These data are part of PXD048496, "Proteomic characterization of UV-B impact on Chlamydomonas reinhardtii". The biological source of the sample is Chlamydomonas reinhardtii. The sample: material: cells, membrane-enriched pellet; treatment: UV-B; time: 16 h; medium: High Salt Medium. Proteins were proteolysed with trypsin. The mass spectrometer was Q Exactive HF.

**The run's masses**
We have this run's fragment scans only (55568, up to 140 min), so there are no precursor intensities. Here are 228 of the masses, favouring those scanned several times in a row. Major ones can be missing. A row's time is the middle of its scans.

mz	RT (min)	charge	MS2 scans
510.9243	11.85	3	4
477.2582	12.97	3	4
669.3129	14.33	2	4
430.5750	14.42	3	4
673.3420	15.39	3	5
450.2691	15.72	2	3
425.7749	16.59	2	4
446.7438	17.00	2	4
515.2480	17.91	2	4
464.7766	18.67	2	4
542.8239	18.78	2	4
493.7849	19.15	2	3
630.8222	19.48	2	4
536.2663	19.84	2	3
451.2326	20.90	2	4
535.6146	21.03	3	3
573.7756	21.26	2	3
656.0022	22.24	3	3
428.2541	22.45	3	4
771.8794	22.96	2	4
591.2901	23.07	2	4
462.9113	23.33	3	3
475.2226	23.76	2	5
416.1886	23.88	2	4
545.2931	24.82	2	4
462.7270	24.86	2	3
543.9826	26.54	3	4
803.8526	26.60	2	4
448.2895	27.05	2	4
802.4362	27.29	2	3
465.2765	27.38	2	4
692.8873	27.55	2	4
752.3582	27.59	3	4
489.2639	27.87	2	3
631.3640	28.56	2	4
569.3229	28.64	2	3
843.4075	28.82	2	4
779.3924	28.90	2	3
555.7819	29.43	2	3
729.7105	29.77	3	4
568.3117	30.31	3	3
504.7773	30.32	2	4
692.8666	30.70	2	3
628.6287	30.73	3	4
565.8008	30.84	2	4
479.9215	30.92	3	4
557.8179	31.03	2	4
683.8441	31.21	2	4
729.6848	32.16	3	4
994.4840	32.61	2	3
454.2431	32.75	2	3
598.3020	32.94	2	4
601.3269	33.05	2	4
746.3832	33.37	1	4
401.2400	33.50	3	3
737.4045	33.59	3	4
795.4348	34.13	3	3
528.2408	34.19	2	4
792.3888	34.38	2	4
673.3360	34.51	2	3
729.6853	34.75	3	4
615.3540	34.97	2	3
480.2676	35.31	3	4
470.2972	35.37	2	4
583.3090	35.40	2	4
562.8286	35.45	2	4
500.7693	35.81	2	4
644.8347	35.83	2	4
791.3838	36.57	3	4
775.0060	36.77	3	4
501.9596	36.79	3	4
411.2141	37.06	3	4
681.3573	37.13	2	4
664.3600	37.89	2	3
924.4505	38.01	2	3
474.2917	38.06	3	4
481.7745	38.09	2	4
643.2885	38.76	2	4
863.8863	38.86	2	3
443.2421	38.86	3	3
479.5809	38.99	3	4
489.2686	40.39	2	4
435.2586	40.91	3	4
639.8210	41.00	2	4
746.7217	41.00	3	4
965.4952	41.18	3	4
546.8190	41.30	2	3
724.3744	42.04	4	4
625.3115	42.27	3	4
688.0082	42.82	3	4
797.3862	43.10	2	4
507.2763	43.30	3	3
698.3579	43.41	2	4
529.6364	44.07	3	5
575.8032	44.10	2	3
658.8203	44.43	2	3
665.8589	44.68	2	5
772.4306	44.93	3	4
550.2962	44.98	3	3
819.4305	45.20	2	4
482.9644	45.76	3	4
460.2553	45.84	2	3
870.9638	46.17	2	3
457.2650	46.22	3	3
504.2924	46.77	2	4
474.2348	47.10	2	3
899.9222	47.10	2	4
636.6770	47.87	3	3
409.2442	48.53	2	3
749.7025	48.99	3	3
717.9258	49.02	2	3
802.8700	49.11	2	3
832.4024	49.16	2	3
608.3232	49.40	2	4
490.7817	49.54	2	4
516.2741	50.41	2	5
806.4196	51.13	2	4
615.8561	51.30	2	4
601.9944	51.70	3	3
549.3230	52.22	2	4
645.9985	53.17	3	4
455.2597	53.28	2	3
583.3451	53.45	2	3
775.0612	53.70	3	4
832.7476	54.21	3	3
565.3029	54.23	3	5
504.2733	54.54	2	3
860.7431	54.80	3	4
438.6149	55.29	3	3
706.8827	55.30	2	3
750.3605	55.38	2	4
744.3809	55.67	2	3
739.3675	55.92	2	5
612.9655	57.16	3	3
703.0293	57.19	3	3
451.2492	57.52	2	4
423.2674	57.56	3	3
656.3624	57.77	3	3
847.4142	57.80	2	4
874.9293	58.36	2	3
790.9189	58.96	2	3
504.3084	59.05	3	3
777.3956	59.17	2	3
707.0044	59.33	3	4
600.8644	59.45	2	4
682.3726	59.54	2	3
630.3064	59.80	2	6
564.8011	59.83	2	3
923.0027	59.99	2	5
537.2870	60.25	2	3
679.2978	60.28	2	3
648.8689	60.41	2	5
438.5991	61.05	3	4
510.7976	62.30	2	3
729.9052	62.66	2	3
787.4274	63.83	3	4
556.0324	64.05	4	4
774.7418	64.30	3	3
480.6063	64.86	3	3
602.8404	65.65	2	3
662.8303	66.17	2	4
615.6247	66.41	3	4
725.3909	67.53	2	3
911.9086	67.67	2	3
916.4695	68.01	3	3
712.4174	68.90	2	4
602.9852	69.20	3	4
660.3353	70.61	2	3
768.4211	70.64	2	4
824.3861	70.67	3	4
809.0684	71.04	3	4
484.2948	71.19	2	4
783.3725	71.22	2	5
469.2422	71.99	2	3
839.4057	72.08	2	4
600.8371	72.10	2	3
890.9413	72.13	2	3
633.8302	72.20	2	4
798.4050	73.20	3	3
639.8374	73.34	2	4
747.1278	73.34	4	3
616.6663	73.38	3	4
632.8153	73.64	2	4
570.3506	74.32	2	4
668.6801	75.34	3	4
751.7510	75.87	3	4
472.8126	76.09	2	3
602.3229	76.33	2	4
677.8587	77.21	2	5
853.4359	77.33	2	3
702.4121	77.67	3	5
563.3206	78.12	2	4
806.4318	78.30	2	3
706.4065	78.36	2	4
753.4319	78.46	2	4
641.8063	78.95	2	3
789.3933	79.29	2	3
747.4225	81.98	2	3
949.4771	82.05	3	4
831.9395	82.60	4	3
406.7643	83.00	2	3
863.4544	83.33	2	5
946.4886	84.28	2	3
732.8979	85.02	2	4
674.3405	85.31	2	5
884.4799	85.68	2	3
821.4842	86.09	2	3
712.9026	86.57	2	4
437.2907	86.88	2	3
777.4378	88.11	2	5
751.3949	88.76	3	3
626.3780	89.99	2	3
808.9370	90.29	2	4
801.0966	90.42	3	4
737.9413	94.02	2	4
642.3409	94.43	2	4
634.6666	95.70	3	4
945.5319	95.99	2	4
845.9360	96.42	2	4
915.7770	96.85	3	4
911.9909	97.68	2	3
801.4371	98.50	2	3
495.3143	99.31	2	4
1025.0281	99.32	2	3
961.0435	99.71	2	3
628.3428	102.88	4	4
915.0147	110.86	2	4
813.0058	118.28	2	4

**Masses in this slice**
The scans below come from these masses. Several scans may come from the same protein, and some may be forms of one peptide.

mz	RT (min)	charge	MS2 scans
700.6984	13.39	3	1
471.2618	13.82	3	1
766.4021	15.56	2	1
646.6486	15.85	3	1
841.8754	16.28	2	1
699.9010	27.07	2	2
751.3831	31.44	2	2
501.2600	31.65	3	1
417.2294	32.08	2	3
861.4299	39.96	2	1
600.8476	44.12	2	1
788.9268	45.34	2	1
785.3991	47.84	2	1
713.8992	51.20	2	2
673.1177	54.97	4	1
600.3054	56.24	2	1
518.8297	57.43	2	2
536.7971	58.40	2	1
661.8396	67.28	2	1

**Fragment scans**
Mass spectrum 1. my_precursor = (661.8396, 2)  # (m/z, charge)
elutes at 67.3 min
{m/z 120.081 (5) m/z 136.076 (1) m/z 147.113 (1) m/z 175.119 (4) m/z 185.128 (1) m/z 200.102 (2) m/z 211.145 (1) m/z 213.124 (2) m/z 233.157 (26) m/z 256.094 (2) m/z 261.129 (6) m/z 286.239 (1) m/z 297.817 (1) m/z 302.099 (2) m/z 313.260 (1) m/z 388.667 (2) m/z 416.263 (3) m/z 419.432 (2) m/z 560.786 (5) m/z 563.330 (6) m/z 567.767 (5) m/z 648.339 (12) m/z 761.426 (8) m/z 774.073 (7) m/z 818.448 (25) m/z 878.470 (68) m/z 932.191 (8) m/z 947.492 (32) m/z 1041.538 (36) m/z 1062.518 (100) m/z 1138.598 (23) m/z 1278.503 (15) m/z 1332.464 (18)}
First choice: FIDEGLWSLSR, 99%
Ion assignments:
- F immonium, 120.081
- y1, 175.119
- int(DEG), 302.099
- y5, 648.339
- y6, 761.426
- y7, 818.448
- y8, 947.492
- y9, 1062.518
Probably mixed in: LAPYSEVFGLAR (2+, m/z 661.86): b2 185.128, y4 416.263, y5 563.330, y8 878.470, y9 1041.538

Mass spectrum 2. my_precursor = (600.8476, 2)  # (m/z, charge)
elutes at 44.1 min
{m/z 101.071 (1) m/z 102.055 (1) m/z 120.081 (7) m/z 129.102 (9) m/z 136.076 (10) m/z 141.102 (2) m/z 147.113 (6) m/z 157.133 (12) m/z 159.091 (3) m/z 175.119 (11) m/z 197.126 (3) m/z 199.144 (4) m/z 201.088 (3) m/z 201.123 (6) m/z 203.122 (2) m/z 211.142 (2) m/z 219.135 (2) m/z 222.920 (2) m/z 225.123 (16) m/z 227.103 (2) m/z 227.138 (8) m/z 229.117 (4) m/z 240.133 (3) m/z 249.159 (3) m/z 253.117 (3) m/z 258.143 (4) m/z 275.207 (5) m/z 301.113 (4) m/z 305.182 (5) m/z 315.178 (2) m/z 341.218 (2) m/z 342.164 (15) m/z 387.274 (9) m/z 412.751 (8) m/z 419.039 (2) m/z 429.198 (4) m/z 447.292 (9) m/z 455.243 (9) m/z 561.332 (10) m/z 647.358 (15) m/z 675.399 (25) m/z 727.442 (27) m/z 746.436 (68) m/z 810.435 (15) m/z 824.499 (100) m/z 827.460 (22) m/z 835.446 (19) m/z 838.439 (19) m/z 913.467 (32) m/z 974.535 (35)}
First choice: [Formyl]-VVDLAEVTAKK, 85%
Ion assignments:
- E immonium, 102.055
- y1-H2O, 129.102
- y1, 147.113
- a2, 199.144
- b2, 227.138
- y2, 275.207
- b3, 342.164
- int(DLAE), 429.198
- y4, 447.292
- b4, 455.243
- y6, 675.399
- y7, 746.436
- y9, 974.535

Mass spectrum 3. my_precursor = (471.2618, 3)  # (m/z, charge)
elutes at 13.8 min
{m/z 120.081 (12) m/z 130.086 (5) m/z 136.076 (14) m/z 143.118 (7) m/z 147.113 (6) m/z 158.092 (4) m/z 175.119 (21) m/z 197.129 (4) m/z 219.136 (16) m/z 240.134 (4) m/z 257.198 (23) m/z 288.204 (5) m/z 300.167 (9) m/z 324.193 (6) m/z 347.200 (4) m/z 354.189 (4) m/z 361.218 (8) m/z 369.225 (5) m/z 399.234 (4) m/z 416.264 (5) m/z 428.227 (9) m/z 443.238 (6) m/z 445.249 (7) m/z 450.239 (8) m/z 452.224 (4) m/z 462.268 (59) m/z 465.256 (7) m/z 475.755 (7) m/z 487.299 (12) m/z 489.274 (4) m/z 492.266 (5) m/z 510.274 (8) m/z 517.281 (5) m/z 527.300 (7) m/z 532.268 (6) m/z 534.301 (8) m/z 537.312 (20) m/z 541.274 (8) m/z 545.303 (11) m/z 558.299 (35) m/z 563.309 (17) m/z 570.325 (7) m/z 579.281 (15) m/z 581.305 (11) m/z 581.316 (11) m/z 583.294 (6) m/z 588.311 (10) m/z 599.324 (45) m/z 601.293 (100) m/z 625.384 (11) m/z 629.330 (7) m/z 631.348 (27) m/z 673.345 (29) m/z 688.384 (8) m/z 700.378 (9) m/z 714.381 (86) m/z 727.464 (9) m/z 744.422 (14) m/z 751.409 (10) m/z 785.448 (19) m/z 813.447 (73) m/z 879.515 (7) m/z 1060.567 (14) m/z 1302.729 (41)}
First choice: ELRSDIVHTVSR, 99%
Ion assignments:
- y1-NH3, 158.092
- y1, 175.119
- y5 2+, 300.167
- y3, 361.218
- b3, 399.234
- y4, 462.268
- parent-H2O 3+, 465.256
- b8 2+, 475.755
- b9-H2O 2+, 517.281
- y5-H2O, 581.316
- y5, 599.324
- b5, 601.293
- b6, 714.381
- a7, 785.448
- b7, 813.447

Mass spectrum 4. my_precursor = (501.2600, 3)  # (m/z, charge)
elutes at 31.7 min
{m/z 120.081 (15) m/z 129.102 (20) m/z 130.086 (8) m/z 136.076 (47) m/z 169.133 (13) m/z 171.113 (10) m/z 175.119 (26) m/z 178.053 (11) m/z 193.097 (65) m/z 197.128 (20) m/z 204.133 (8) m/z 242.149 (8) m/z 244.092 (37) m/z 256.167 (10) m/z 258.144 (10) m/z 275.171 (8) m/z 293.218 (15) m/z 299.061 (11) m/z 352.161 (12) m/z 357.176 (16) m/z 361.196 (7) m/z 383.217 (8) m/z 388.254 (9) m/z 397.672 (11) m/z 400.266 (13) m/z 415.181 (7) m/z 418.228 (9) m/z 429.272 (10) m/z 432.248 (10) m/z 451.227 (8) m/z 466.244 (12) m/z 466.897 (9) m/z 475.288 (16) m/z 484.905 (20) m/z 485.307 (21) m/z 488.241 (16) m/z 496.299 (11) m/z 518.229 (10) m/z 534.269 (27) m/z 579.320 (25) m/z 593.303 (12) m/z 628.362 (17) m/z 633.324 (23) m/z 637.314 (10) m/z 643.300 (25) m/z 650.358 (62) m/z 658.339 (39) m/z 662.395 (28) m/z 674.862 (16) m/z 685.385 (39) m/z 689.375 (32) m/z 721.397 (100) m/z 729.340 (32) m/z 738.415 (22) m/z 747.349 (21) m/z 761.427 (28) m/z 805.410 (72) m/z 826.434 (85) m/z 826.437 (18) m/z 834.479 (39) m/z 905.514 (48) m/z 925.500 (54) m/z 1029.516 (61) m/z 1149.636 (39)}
First choice: GYDQIVHDVSLQK, 99%
Ion assignments:
- y1-H2O, 129.102
- y1-NH3, 130.086
- Y immonium, 136.076
- a2, 193.097
- y2-NH3, 258.144
- y2, 275.171
- y3, 388.254
- y4, 475.288
- y6, 689.375
- y7, 826.437
- y8, 925.500
- y10-NH3, 1149.636

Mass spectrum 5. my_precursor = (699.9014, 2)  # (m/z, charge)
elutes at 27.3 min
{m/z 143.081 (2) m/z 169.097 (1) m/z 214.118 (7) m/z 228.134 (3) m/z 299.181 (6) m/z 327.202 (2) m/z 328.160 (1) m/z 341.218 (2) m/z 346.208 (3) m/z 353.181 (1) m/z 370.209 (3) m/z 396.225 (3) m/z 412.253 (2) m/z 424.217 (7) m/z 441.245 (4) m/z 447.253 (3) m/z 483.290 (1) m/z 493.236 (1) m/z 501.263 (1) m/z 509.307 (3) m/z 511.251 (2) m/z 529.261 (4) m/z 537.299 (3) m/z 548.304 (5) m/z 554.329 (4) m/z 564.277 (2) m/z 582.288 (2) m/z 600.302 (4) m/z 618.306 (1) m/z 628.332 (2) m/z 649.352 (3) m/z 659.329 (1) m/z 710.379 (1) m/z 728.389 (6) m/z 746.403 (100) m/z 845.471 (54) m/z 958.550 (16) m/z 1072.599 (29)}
First choice: AAALNIVPTTTGAAK, 99%
Ion assignments:
- b2, 143.081
- b3, 214.118
- int(LN), 228.134
- b4, 327.202
- int(LNI), 341.218
- y4, 346.208
- int(AALN), 370.209
- int(ALNI), 412.253
- b5-NH3, 424.217
- b5, 441.245
- y5, 447.253
- int(PTTTGA), 529.261
- b6-NH3, 537.299
- y6, 548.304
- b6, 554.329
- y7, 649.352
- y8-H2O, 728.389
- y8, 746.403
- y9, 845.471
- y10, 958.550
- y11, 1072.599

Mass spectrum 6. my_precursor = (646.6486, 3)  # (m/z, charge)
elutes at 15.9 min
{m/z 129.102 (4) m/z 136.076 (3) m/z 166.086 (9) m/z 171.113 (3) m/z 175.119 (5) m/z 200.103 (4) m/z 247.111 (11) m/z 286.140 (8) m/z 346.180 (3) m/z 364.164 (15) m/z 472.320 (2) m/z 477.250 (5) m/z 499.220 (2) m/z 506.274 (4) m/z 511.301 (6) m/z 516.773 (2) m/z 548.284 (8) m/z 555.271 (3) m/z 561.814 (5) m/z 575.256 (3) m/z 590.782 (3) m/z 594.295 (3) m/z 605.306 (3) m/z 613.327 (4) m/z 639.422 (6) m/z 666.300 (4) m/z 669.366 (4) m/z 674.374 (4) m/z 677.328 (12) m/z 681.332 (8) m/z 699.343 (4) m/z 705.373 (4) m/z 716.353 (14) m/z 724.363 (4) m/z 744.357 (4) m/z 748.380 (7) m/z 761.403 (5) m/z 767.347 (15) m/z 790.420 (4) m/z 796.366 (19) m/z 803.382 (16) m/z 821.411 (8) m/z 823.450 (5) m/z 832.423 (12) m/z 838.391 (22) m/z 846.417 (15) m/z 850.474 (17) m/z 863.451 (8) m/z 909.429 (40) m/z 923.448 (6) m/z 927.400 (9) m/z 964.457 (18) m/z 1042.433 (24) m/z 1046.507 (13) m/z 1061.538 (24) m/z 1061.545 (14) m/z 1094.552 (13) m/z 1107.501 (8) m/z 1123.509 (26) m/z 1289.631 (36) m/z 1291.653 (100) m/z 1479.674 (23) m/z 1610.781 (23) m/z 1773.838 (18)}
First choice: VM[Oxidation]VITGDNKDTAEAIC[Carbamidomethyl]GK, 99%
Ion assignments:
- y1-H2O, 129.102
- b2, 247.111
- b3, 346.180
- y3, 364.164
- y4, 477.250
- y5, 548.284
- y6, 677.328
- y14, 1479.674
- b17-H2O, 1773.838

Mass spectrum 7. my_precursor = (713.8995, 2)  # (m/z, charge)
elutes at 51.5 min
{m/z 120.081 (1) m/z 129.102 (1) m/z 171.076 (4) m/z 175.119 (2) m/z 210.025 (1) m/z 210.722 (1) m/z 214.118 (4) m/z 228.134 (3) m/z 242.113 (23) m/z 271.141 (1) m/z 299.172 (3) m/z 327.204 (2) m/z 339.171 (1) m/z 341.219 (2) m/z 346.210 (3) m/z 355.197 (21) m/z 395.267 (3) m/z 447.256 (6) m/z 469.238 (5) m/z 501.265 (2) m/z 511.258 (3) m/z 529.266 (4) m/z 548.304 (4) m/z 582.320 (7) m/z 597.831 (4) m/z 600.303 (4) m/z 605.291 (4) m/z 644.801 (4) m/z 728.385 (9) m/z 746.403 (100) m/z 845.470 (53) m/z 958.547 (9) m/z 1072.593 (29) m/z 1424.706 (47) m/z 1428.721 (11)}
Against scan 5, the neutral mass is about 28.00 Da heavier. Recurring here: scan 5's y4, y5, y6, y8, y9, y10 and y11. Shifted by that mass: scan 5's b2 to 171.076, b3 to 242.113, b4 to 355.197, b5 to 469.238, b6 to 582.320.
First choice: [Formyl]-AAALNIVPTTTGAAK, 85%
Ion assignments:
- y1-H2O, 129.102
- b2, 171.076
- a3, 214.118
- int(LN), 228.134
- b3, 242.113
- int(ALN), 299.172
- a4, 327.204
- int(LNI), 341.219
- y4, 346.210
- b4, 355.197
- y5, 447.256
- b5, 469.238
- y6, 548.304
- b6, 582.320
- y8-H2O, 728.385
- y8, 746.403
- y9, 845.470
- y10, 958.547
- y11, 1072.593

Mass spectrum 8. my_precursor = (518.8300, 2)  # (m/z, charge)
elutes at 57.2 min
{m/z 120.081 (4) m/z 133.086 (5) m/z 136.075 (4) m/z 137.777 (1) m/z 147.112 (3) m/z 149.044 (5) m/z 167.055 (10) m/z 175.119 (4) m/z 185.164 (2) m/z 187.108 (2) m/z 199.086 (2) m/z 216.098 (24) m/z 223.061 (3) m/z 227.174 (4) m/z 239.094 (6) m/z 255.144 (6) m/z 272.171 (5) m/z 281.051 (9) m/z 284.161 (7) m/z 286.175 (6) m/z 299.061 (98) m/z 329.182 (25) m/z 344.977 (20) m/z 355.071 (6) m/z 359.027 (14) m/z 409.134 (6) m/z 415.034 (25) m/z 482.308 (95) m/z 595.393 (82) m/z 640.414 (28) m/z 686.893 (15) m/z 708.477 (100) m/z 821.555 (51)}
First choice: TNLLLPLPR, 99%
Ion assignments:
- y1, 175.119
- b2, 216.098
- int(LL), 227.174
- y2-NH3, 255.144
- y2, 272.171
- b3, 329.182
- y4, 482.308
- y5, 595.393
- y6, 708.477
- y7, 821.555

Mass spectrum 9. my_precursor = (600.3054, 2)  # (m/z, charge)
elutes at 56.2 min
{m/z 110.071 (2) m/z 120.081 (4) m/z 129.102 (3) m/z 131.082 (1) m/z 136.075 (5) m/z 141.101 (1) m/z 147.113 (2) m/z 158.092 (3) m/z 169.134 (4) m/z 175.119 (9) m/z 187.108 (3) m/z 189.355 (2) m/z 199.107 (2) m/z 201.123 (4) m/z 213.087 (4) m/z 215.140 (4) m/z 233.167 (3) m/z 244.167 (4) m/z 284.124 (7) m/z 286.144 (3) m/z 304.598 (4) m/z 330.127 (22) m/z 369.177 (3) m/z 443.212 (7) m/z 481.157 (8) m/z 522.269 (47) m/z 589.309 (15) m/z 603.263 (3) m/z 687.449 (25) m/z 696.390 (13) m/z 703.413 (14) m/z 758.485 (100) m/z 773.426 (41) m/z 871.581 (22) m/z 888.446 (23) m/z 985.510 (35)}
First choice: DVPDALVEWR, 85%
Ion assignments:
- y1-NH3, 158.092
- y1, 175.119
- a2, 187.108
- int(PDA), 284.124
- y4, 589.309
- y6, 773.426
- y8, 985.510

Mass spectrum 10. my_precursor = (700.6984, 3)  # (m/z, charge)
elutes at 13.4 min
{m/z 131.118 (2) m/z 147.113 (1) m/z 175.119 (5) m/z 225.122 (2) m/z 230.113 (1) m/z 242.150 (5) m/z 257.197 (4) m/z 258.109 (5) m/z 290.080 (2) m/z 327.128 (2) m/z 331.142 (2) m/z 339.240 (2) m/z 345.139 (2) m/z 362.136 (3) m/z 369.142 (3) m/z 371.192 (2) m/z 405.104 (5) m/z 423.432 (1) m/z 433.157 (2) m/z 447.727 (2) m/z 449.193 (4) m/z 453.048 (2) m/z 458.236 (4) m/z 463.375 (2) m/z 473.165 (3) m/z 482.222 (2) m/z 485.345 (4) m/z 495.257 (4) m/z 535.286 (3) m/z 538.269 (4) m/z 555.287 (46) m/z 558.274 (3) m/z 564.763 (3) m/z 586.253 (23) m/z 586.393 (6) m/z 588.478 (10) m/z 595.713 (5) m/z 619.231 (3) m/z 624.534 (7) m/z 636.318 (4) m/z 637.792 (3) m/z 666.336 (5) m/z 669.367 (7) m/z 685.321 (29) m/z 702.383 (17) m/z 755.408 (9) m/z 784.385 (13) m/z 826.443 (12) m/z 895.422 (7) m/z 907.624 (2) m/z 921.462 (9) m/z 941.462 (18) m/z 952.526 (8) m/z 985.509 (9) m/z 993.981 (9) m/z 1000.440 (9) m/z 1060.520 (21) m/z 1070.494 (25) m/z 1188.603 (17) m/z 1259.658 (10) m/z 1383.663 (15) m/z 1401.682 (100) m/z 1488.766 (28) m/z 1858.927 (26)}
First choice: IQEQISAAAKEDDDTPLKK, 99%
Ion assignments:
- y1, 147.113
- b2-NH3, 225.122
- int(SAA), 230.113
- b2, 242.150
- y2-H2O, 257.197
- int(PLK), 339.240
- b3, 371.192
- b4-NH3, 482.222
- y4, 485.345
- y5, 586.393
- y17-NH3 2+, 921.462
- y9, 1060.520
- y10, 1188.603
- y11, 1259.658
- y14, 1488.766
- y17, 1858.927

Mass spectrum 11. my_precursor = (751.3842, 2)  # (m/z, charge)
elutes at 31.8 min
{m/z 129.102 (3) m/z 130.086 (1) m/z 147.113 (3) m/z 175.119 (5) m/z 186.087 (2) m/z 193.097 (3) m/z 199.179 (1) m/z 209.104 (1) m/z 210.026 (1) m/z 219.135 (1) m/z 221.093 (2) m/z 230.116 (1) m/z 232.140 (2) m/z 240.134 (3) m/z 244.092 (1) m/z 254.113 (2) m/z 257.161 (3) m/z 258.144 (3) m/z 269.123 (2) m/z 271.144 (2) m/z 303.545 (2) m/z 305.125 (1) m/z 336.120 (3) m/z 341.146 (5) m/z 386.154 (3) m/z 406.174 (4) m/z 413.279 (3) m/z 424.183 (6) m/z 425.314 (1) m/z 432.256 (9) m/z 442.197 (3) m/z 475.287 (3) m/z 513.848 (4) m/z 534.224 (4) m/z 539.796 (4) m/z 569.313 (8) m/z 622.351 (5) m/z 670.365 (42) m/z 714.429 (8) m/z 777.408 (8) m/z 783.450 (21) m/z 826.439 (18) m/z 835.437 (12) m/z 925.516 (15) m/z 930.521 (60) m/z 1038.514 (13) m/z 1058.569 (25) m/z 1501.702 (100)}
Same neutral mass as scan 4, in a different charge state and at about the same time. The peaks in common include scan 4's y4, y7 and y8.
First choice: GYDQIVHDVSLQK, 90%
Ion assignments:
- y1-H2O, 129.102
- y1-NH3, 130.086
- y1, 147.113
- a2, 193.097
- b2, 221.093
- y2-H2O, 257.161
- y2-NH3, 258.144
- b3, 336.120
- y4, 475.287
- y7, 826.439
- y8, 925.516

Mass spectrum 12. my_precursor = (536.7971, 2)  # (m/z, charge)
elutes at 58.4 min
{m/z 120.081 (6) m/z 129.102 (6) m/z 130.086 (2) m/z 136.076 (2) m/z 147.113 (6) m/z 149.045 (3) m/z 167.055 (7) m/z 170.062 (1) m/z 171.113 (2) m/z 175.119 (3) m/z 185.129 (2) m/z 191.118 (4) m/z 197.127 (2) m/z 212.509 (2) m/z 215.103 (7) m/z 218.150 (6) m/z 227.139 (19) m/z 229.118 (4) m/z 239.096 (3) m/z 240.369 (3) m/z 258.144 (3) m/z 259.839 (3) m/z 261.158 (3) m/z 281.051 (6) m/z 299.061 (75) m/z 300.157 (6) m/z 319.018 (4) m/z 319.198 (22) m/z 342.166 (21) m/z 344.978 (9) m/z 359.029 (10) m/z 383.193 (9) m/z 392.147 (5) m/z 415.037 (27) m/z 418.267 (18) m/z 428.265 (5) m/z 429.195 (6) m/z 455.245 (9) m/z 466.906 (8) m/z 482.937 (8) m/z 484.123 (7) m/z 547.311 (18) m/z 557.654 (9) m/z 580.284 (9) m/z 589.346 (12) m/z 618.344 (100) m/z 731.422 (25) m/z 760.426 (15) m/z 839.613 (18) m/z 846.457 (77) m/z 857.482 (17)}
Against scan 2, the neutral mass is about 128.10 Da lighter. Recurring here: scan 2's b2, b3, b4 and y1. Shifted by that mass: scan 2's y4 to 319.198 (y3 here), y6 to 547.311 (y5 here), y7 to 618.344 (y6 here).
First choice: [Formyl]-VVDLAEVTAK, 80%
Ion assignments:
- y1-H2O, 129.102
- y1-NH3, 130.086
- y1, 147.113
- int(LA), 185.129
- int(VD), 215.103
- y2, 218.150
- b2, 227.139
- int(DL), 229.118
- int(DLA), 300.157
- y3, 319.198
- b3, 342.166
- y4, 418.267
- int(DLAE), 429.195
- b4, 455.245
- y5, 547.311
- y6, 618.344
- y7, 731.422
- y8, 846.457

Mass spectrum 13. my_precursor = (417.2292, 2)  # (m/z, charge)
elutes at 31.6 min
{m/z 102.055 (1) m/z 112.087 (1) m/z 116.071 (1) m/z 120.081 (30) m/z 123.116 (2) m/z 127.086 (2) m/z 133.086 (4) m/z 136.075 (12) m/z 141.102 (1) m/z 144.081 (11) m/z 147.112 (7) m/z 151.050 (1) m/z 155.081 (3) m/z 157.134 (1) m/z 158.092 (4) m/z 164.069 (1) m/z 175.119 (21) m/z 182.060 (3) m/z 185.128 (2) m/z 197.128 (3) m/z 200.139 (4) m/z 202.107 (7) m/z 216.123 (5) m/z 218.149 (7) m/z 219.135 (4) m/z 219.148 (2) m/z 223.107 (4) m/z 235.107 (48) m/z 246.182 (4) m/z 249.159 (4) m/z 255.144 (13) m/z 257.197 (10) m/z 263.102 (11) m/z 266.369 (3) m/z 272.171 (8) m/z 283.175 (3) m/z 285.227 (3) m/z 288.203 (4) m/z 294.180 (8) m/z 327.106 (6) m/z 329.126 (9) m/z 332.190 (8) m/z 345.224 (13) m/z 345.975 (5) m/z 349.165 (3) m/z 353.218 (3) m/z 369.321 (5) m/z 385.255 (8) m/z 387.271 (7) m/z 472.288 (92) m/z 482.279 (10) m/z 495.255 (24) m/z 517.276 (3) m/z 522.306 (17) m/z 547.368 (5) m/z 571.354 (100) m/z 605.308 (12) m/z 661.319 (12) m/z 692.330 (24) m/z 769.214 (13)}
First choice: DFVSLPR, 99%
Ion assignments:
- R-NH3 immonium, 112.087
- F immonium, 120.081
- y1-NH3, 158.092
- y1, 175.119
- a2, 235.107
- y2-NH3, 255.144
- b2, 263.102
- y2, 272.171
- y3, 385.255
- y4, 472.288
- y5, 571.354

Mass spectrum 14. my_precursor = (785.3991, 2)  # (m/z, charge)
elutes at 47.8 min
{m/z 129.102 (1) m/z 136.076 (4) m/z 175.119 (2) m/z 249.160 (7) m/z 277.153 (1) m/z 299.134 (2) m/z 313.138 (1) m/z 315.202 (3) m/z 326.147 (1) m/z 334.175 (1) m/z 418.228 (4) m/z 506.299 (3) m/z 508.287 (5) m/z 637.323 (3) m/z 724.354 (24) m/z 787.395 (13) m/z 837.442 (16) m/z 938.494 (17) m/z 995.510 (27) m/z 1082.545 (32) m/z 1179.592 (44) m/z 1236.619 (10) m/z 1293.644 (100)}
First choice: YLGGPSGTISESVFR, 99%
Ion assignments:
- Y immonium, 136.076
- y1, 175.119
- a2, 249.160
- b2, 277.153
- int(GGPS), 299.134
- b3, 334.175
- y4, 508.287
- y5, 637.323
- y6, 724.354
- y7, 837.442
- y8, 938.494
- y9, 995.510
- y10, 1082.545
- y11, 1179.592
- y12, 1236.619
- y13, 1293.644

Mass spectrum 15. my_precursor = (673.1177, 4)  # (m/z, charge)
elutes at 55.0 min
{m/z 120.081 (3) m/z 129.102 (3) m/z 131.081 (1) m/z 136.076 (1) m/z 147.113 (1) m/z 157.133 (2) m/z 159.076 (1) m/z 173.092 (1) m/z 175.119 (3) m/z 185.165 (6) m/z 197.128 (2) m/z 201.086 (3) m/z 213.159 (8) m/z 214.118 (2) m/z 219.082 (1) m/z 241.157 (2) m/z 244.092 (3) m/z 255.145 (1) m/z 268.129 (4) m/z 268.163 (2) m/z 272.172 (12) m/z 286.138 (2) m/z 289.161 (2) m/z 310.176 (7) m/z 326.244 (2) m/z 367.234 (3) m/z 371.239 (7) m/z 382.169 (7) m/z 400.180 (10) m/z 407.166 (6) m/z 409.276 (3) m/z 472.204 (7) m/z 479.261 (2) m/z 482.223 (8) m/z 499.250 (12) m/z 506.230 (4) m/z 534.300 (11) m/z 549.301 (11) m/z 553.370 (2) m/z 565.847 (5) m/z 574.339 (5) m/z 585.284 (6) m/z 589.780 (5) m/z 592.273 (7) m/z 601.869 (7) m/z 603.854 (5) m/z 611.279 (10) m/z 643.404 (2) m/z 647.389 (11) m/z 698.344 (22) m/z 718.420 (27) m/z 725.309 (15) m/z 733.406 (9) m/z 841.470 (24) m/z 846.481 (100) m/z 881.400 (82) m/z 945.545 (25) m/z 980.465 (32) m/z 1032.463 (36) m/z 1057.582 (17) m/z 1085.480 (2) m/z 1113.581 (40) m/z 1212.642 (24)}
First choice: VLITAPAKDKDIPTFVVGVNEGDYK, 90%
Ion assignments:
- F immonium, 120.081
- y1-H2O, 129.102
- Y immonium, 136.076
- y1, 147.113
- int(TA), 173.092
- a2, 185.165
- b2, 213.159
- int(VN), 214.118
- int(NE), 244.092
- y2, 310.176
- b3, 326.244
- int(GVNE), 400.180
- b4-H2O, 409.276
- y4, 482.223
- y6, 725.309
- b16-H2O 2+, 846.481
- y8, 881.400
- y9, 980.465

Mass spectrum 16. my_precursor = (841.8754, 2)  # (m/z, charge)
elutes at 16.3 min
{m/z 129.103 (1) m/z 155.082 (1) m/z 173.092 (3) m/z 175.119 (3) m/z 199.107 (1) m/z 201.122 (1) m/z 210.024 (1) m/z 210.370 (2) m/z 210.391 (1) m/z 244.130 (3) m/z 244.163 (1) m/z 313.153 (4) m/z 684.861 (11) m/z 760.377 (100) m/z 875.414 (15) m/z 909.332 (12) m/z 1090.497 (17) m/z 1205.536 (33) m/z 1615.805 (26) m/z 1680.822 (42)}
First choice: TAASFDSQDPASMQAR, 90%
Ion assignments:
- b2-H2O, 155.082
- b2, 173.092
- y1, 175.119
- b3, 244.130
- b4-H2O, 313.153
- y7, 760.377
- y8, 875.414
- y10, 1090.497
- y11, 1205.536

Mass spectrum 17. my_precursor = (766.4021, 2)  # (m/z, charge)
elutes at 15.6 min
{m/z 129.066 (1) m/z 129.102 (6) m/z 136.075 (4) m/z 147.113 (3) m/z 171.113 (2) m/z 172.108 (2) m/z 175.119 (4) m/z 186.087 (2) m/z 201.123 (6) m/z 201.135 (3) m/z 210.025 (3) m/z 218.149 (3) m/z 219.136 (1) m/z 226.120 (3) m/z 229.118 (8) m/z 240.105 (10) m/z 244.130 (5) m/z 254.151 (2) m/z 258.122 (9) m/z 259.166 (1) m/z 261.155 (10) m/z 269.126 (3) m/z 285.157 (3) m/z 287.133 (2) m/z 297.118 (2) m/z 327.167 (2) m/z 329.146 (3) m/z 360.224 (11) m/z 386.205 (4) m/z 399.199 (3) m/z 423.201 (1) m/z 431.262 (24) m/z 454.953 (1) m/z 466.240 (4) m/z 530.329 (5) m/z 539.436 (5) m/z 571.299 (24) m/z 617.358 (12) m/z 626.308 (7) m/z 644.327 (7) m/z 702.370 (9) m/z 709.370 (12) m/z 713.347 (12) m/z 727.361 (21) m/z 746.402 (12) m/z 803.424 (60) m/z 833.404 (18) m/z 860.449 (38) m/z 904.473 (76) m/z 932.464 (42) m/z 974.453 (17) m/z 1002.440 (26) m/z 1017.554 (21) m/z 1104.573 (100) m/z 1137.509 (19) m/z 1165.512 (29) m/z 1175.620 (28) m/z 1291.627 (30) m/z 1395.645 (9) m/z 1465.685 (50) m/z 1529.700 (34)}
First choice: VEQASLTGESVAVNK, 99%
Ion assignments:
- y1-H2O, 129.102
- y1, 147.113
- int(VA), 171.113
- a2, 201.123
- b2, 229.118
- y2-NH3, 244.130
- y2, 261.155
- int(QAS-H2O), 269.126
- int(AVN), 285.157
- int(QAS), 287.133
- int(EQA), 329.146
- y3, 360.224
- y4, 431.262
- y5, 530.329
- y6, 617.358
- y7, 746.402
- y8, 803.424
- y9, 904.473
- y10, 1017.554
- y12, 1175.620

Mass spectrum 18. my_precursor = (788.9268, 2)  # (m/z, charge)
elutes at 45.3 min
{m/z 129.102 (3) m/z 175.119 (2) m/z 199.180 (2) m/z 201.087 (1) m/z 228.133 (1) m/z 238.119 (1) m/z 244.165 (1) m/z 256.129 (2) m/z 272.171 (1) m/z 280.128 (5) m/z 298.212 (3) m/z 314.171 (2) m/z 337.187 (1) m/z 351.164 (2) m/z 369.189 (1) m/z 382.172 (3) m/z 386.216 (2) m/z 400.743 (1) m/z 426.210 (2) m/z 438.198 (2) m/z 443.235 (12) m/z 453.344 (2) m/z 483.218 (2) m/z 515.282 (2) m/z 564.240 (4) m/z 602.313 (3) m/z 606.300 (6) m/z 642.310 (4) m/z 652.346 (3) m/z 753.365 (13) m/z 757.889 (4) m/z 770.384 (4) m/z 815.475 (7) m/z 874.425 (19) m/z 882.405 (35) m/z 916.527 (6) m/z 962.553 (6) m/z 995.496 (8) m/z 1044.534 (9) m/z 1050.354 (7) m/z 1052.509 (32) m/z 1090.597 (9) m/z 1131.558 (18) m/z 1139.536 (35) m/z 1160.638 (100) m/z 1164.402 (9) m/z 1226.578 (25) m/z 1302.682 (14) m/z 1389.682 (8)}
First choice: LLAFSGLGGSASSPSPK selected as M+1, 90%
Ion assignments:
- y1-H2O, 129.102
- a2, 199.180
- y2, 244.165
- b3, 298.212
- y3-NH3, 314.171
- y5, 515.282
- y6, 602.313
- y10, 874.425
- y12, 1044.534
- y13, 1131.558

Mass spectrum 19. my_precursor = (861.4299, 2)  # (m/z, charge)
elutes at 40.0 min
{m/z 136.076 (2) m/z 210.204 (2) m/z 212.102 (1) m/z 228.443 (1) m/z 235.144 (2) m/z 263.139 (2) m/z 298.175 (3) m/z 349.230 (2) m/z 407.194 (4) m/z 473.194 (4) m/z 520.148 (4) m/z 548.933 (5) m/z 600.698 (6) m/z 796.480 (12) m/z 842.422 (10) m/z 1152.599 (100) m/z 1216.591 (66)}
First choice: YVSGVPLLEQM[Oxidation]GEQR, 60%
Ion assignments:
- Y immonium, 136.076
- a2, 235.144
- b2, 263.139
- b4, 407.194
- y10-CH4SO, 1152.599
- y10, 1216.591

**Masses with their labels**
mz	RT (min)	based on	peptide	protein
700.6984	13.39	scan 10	IQEQISAAAKEDDDTPLKK	P-type Ca(2+) transporter (A0A2K3DSH1)
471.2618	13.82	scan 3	ELRSDIVHTVSR	dxs
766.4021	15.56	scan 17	VEQASLTGESVAVNK	P-type Ca(2+) transporter (A0A2K3DSH1)
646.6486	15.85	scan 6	VM[Oxidation]VITGDNKDTAEAIC[Carbamidomethyl]GK	P-type Ca(2+) transporter (A0A2K3DSH1)
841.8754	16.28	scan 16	TAASFDSQDPASMQAR	SET domain-containing protein (A0A2K3D0F0)
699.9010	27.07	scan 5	AAALNIVPTTTGAAK	GAPA
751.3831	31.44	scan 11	GYDQIVHDVSLQK	dxs
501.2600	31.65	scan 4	GYDQIVHDVSLQK	dxs
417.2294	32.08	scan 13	DFVSLPR	P-type Ca(2+) transporter (A0A2K3DSH1)
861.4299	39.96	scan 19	YVSGVPLLEQM[Oxidation]GEQR (uncertain)	Uncharacterized protein (A0A2K3DF22), if the peptide is right
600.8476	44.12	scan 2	[Formyl]-VVDLAEVTAKK	GAPA
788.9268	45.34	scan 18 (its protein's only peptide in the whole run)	LLAFSGLGGSASSPSPK selected as M+1	TBCCd1 (rests on one peptide)
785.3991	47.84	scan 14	YLGGPSGTISESVFR	Methyltransferase type 11 domain-containing protein (A0A2K3DHN7)
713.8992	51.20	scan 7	[Formyl]-AAALNIVPTTTGAAK	GAPA
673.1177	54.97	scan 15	VLITAPAKDKDIPTFVVGVNEGDYK	GAPA
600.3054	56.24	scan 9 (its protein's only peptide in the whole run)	DVPDALVEWR	Probable bifunctional methylthioribulose-1-phosphate dehydratase/enolase-phosphatase E1 (A0A2K3E5R9) (rests on one peptide)
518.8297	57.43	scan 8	TNLLLPLPR	Uncharacterized protein (A0A2K3DF22)
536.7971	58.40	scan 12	[Formyl]-VVDLAEVTAK (uncertain)	GAPA, if the peptide is right
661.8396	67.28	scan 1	FIDEGLWSLSR	Uncharacterized protein (A0A2K3DF22)

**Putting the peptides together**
- Scans 1 and 8: 2 peptides of Uncharacterized protein (CHLRE_09g401701v5, A0A2K3DF22). These scans cover residues 265-275 and 346-354 of its 361 residues. Scan 19 may belong here too.
- Scans 2, 5, 7 and 15: 3 peptides of Glyceraldehyde-3-phosphate dehydrogenase A, chloroplastic (GAPA, P50362). These scans cover residues 155-179, 238-252 and 361-371 of its 374 residues. Scan 12 may belong here too.
- Scans 3, 4 and 11: 2 peptides of 1-deoxy-D-xylulose-5-phosphate synthase (dxs, O81954). These scans cover residues 105-116 and 484-496 of its 735 residues.
- Scans 6, 10, 13 and 17: 4 peptides of P-type Ca(2+) transporter (CHLRE_05g242350v5, A0A2K3DSH1). These scans cover residues 180-194, 240-258, 645-662 and 681-687 of its 1064 residues.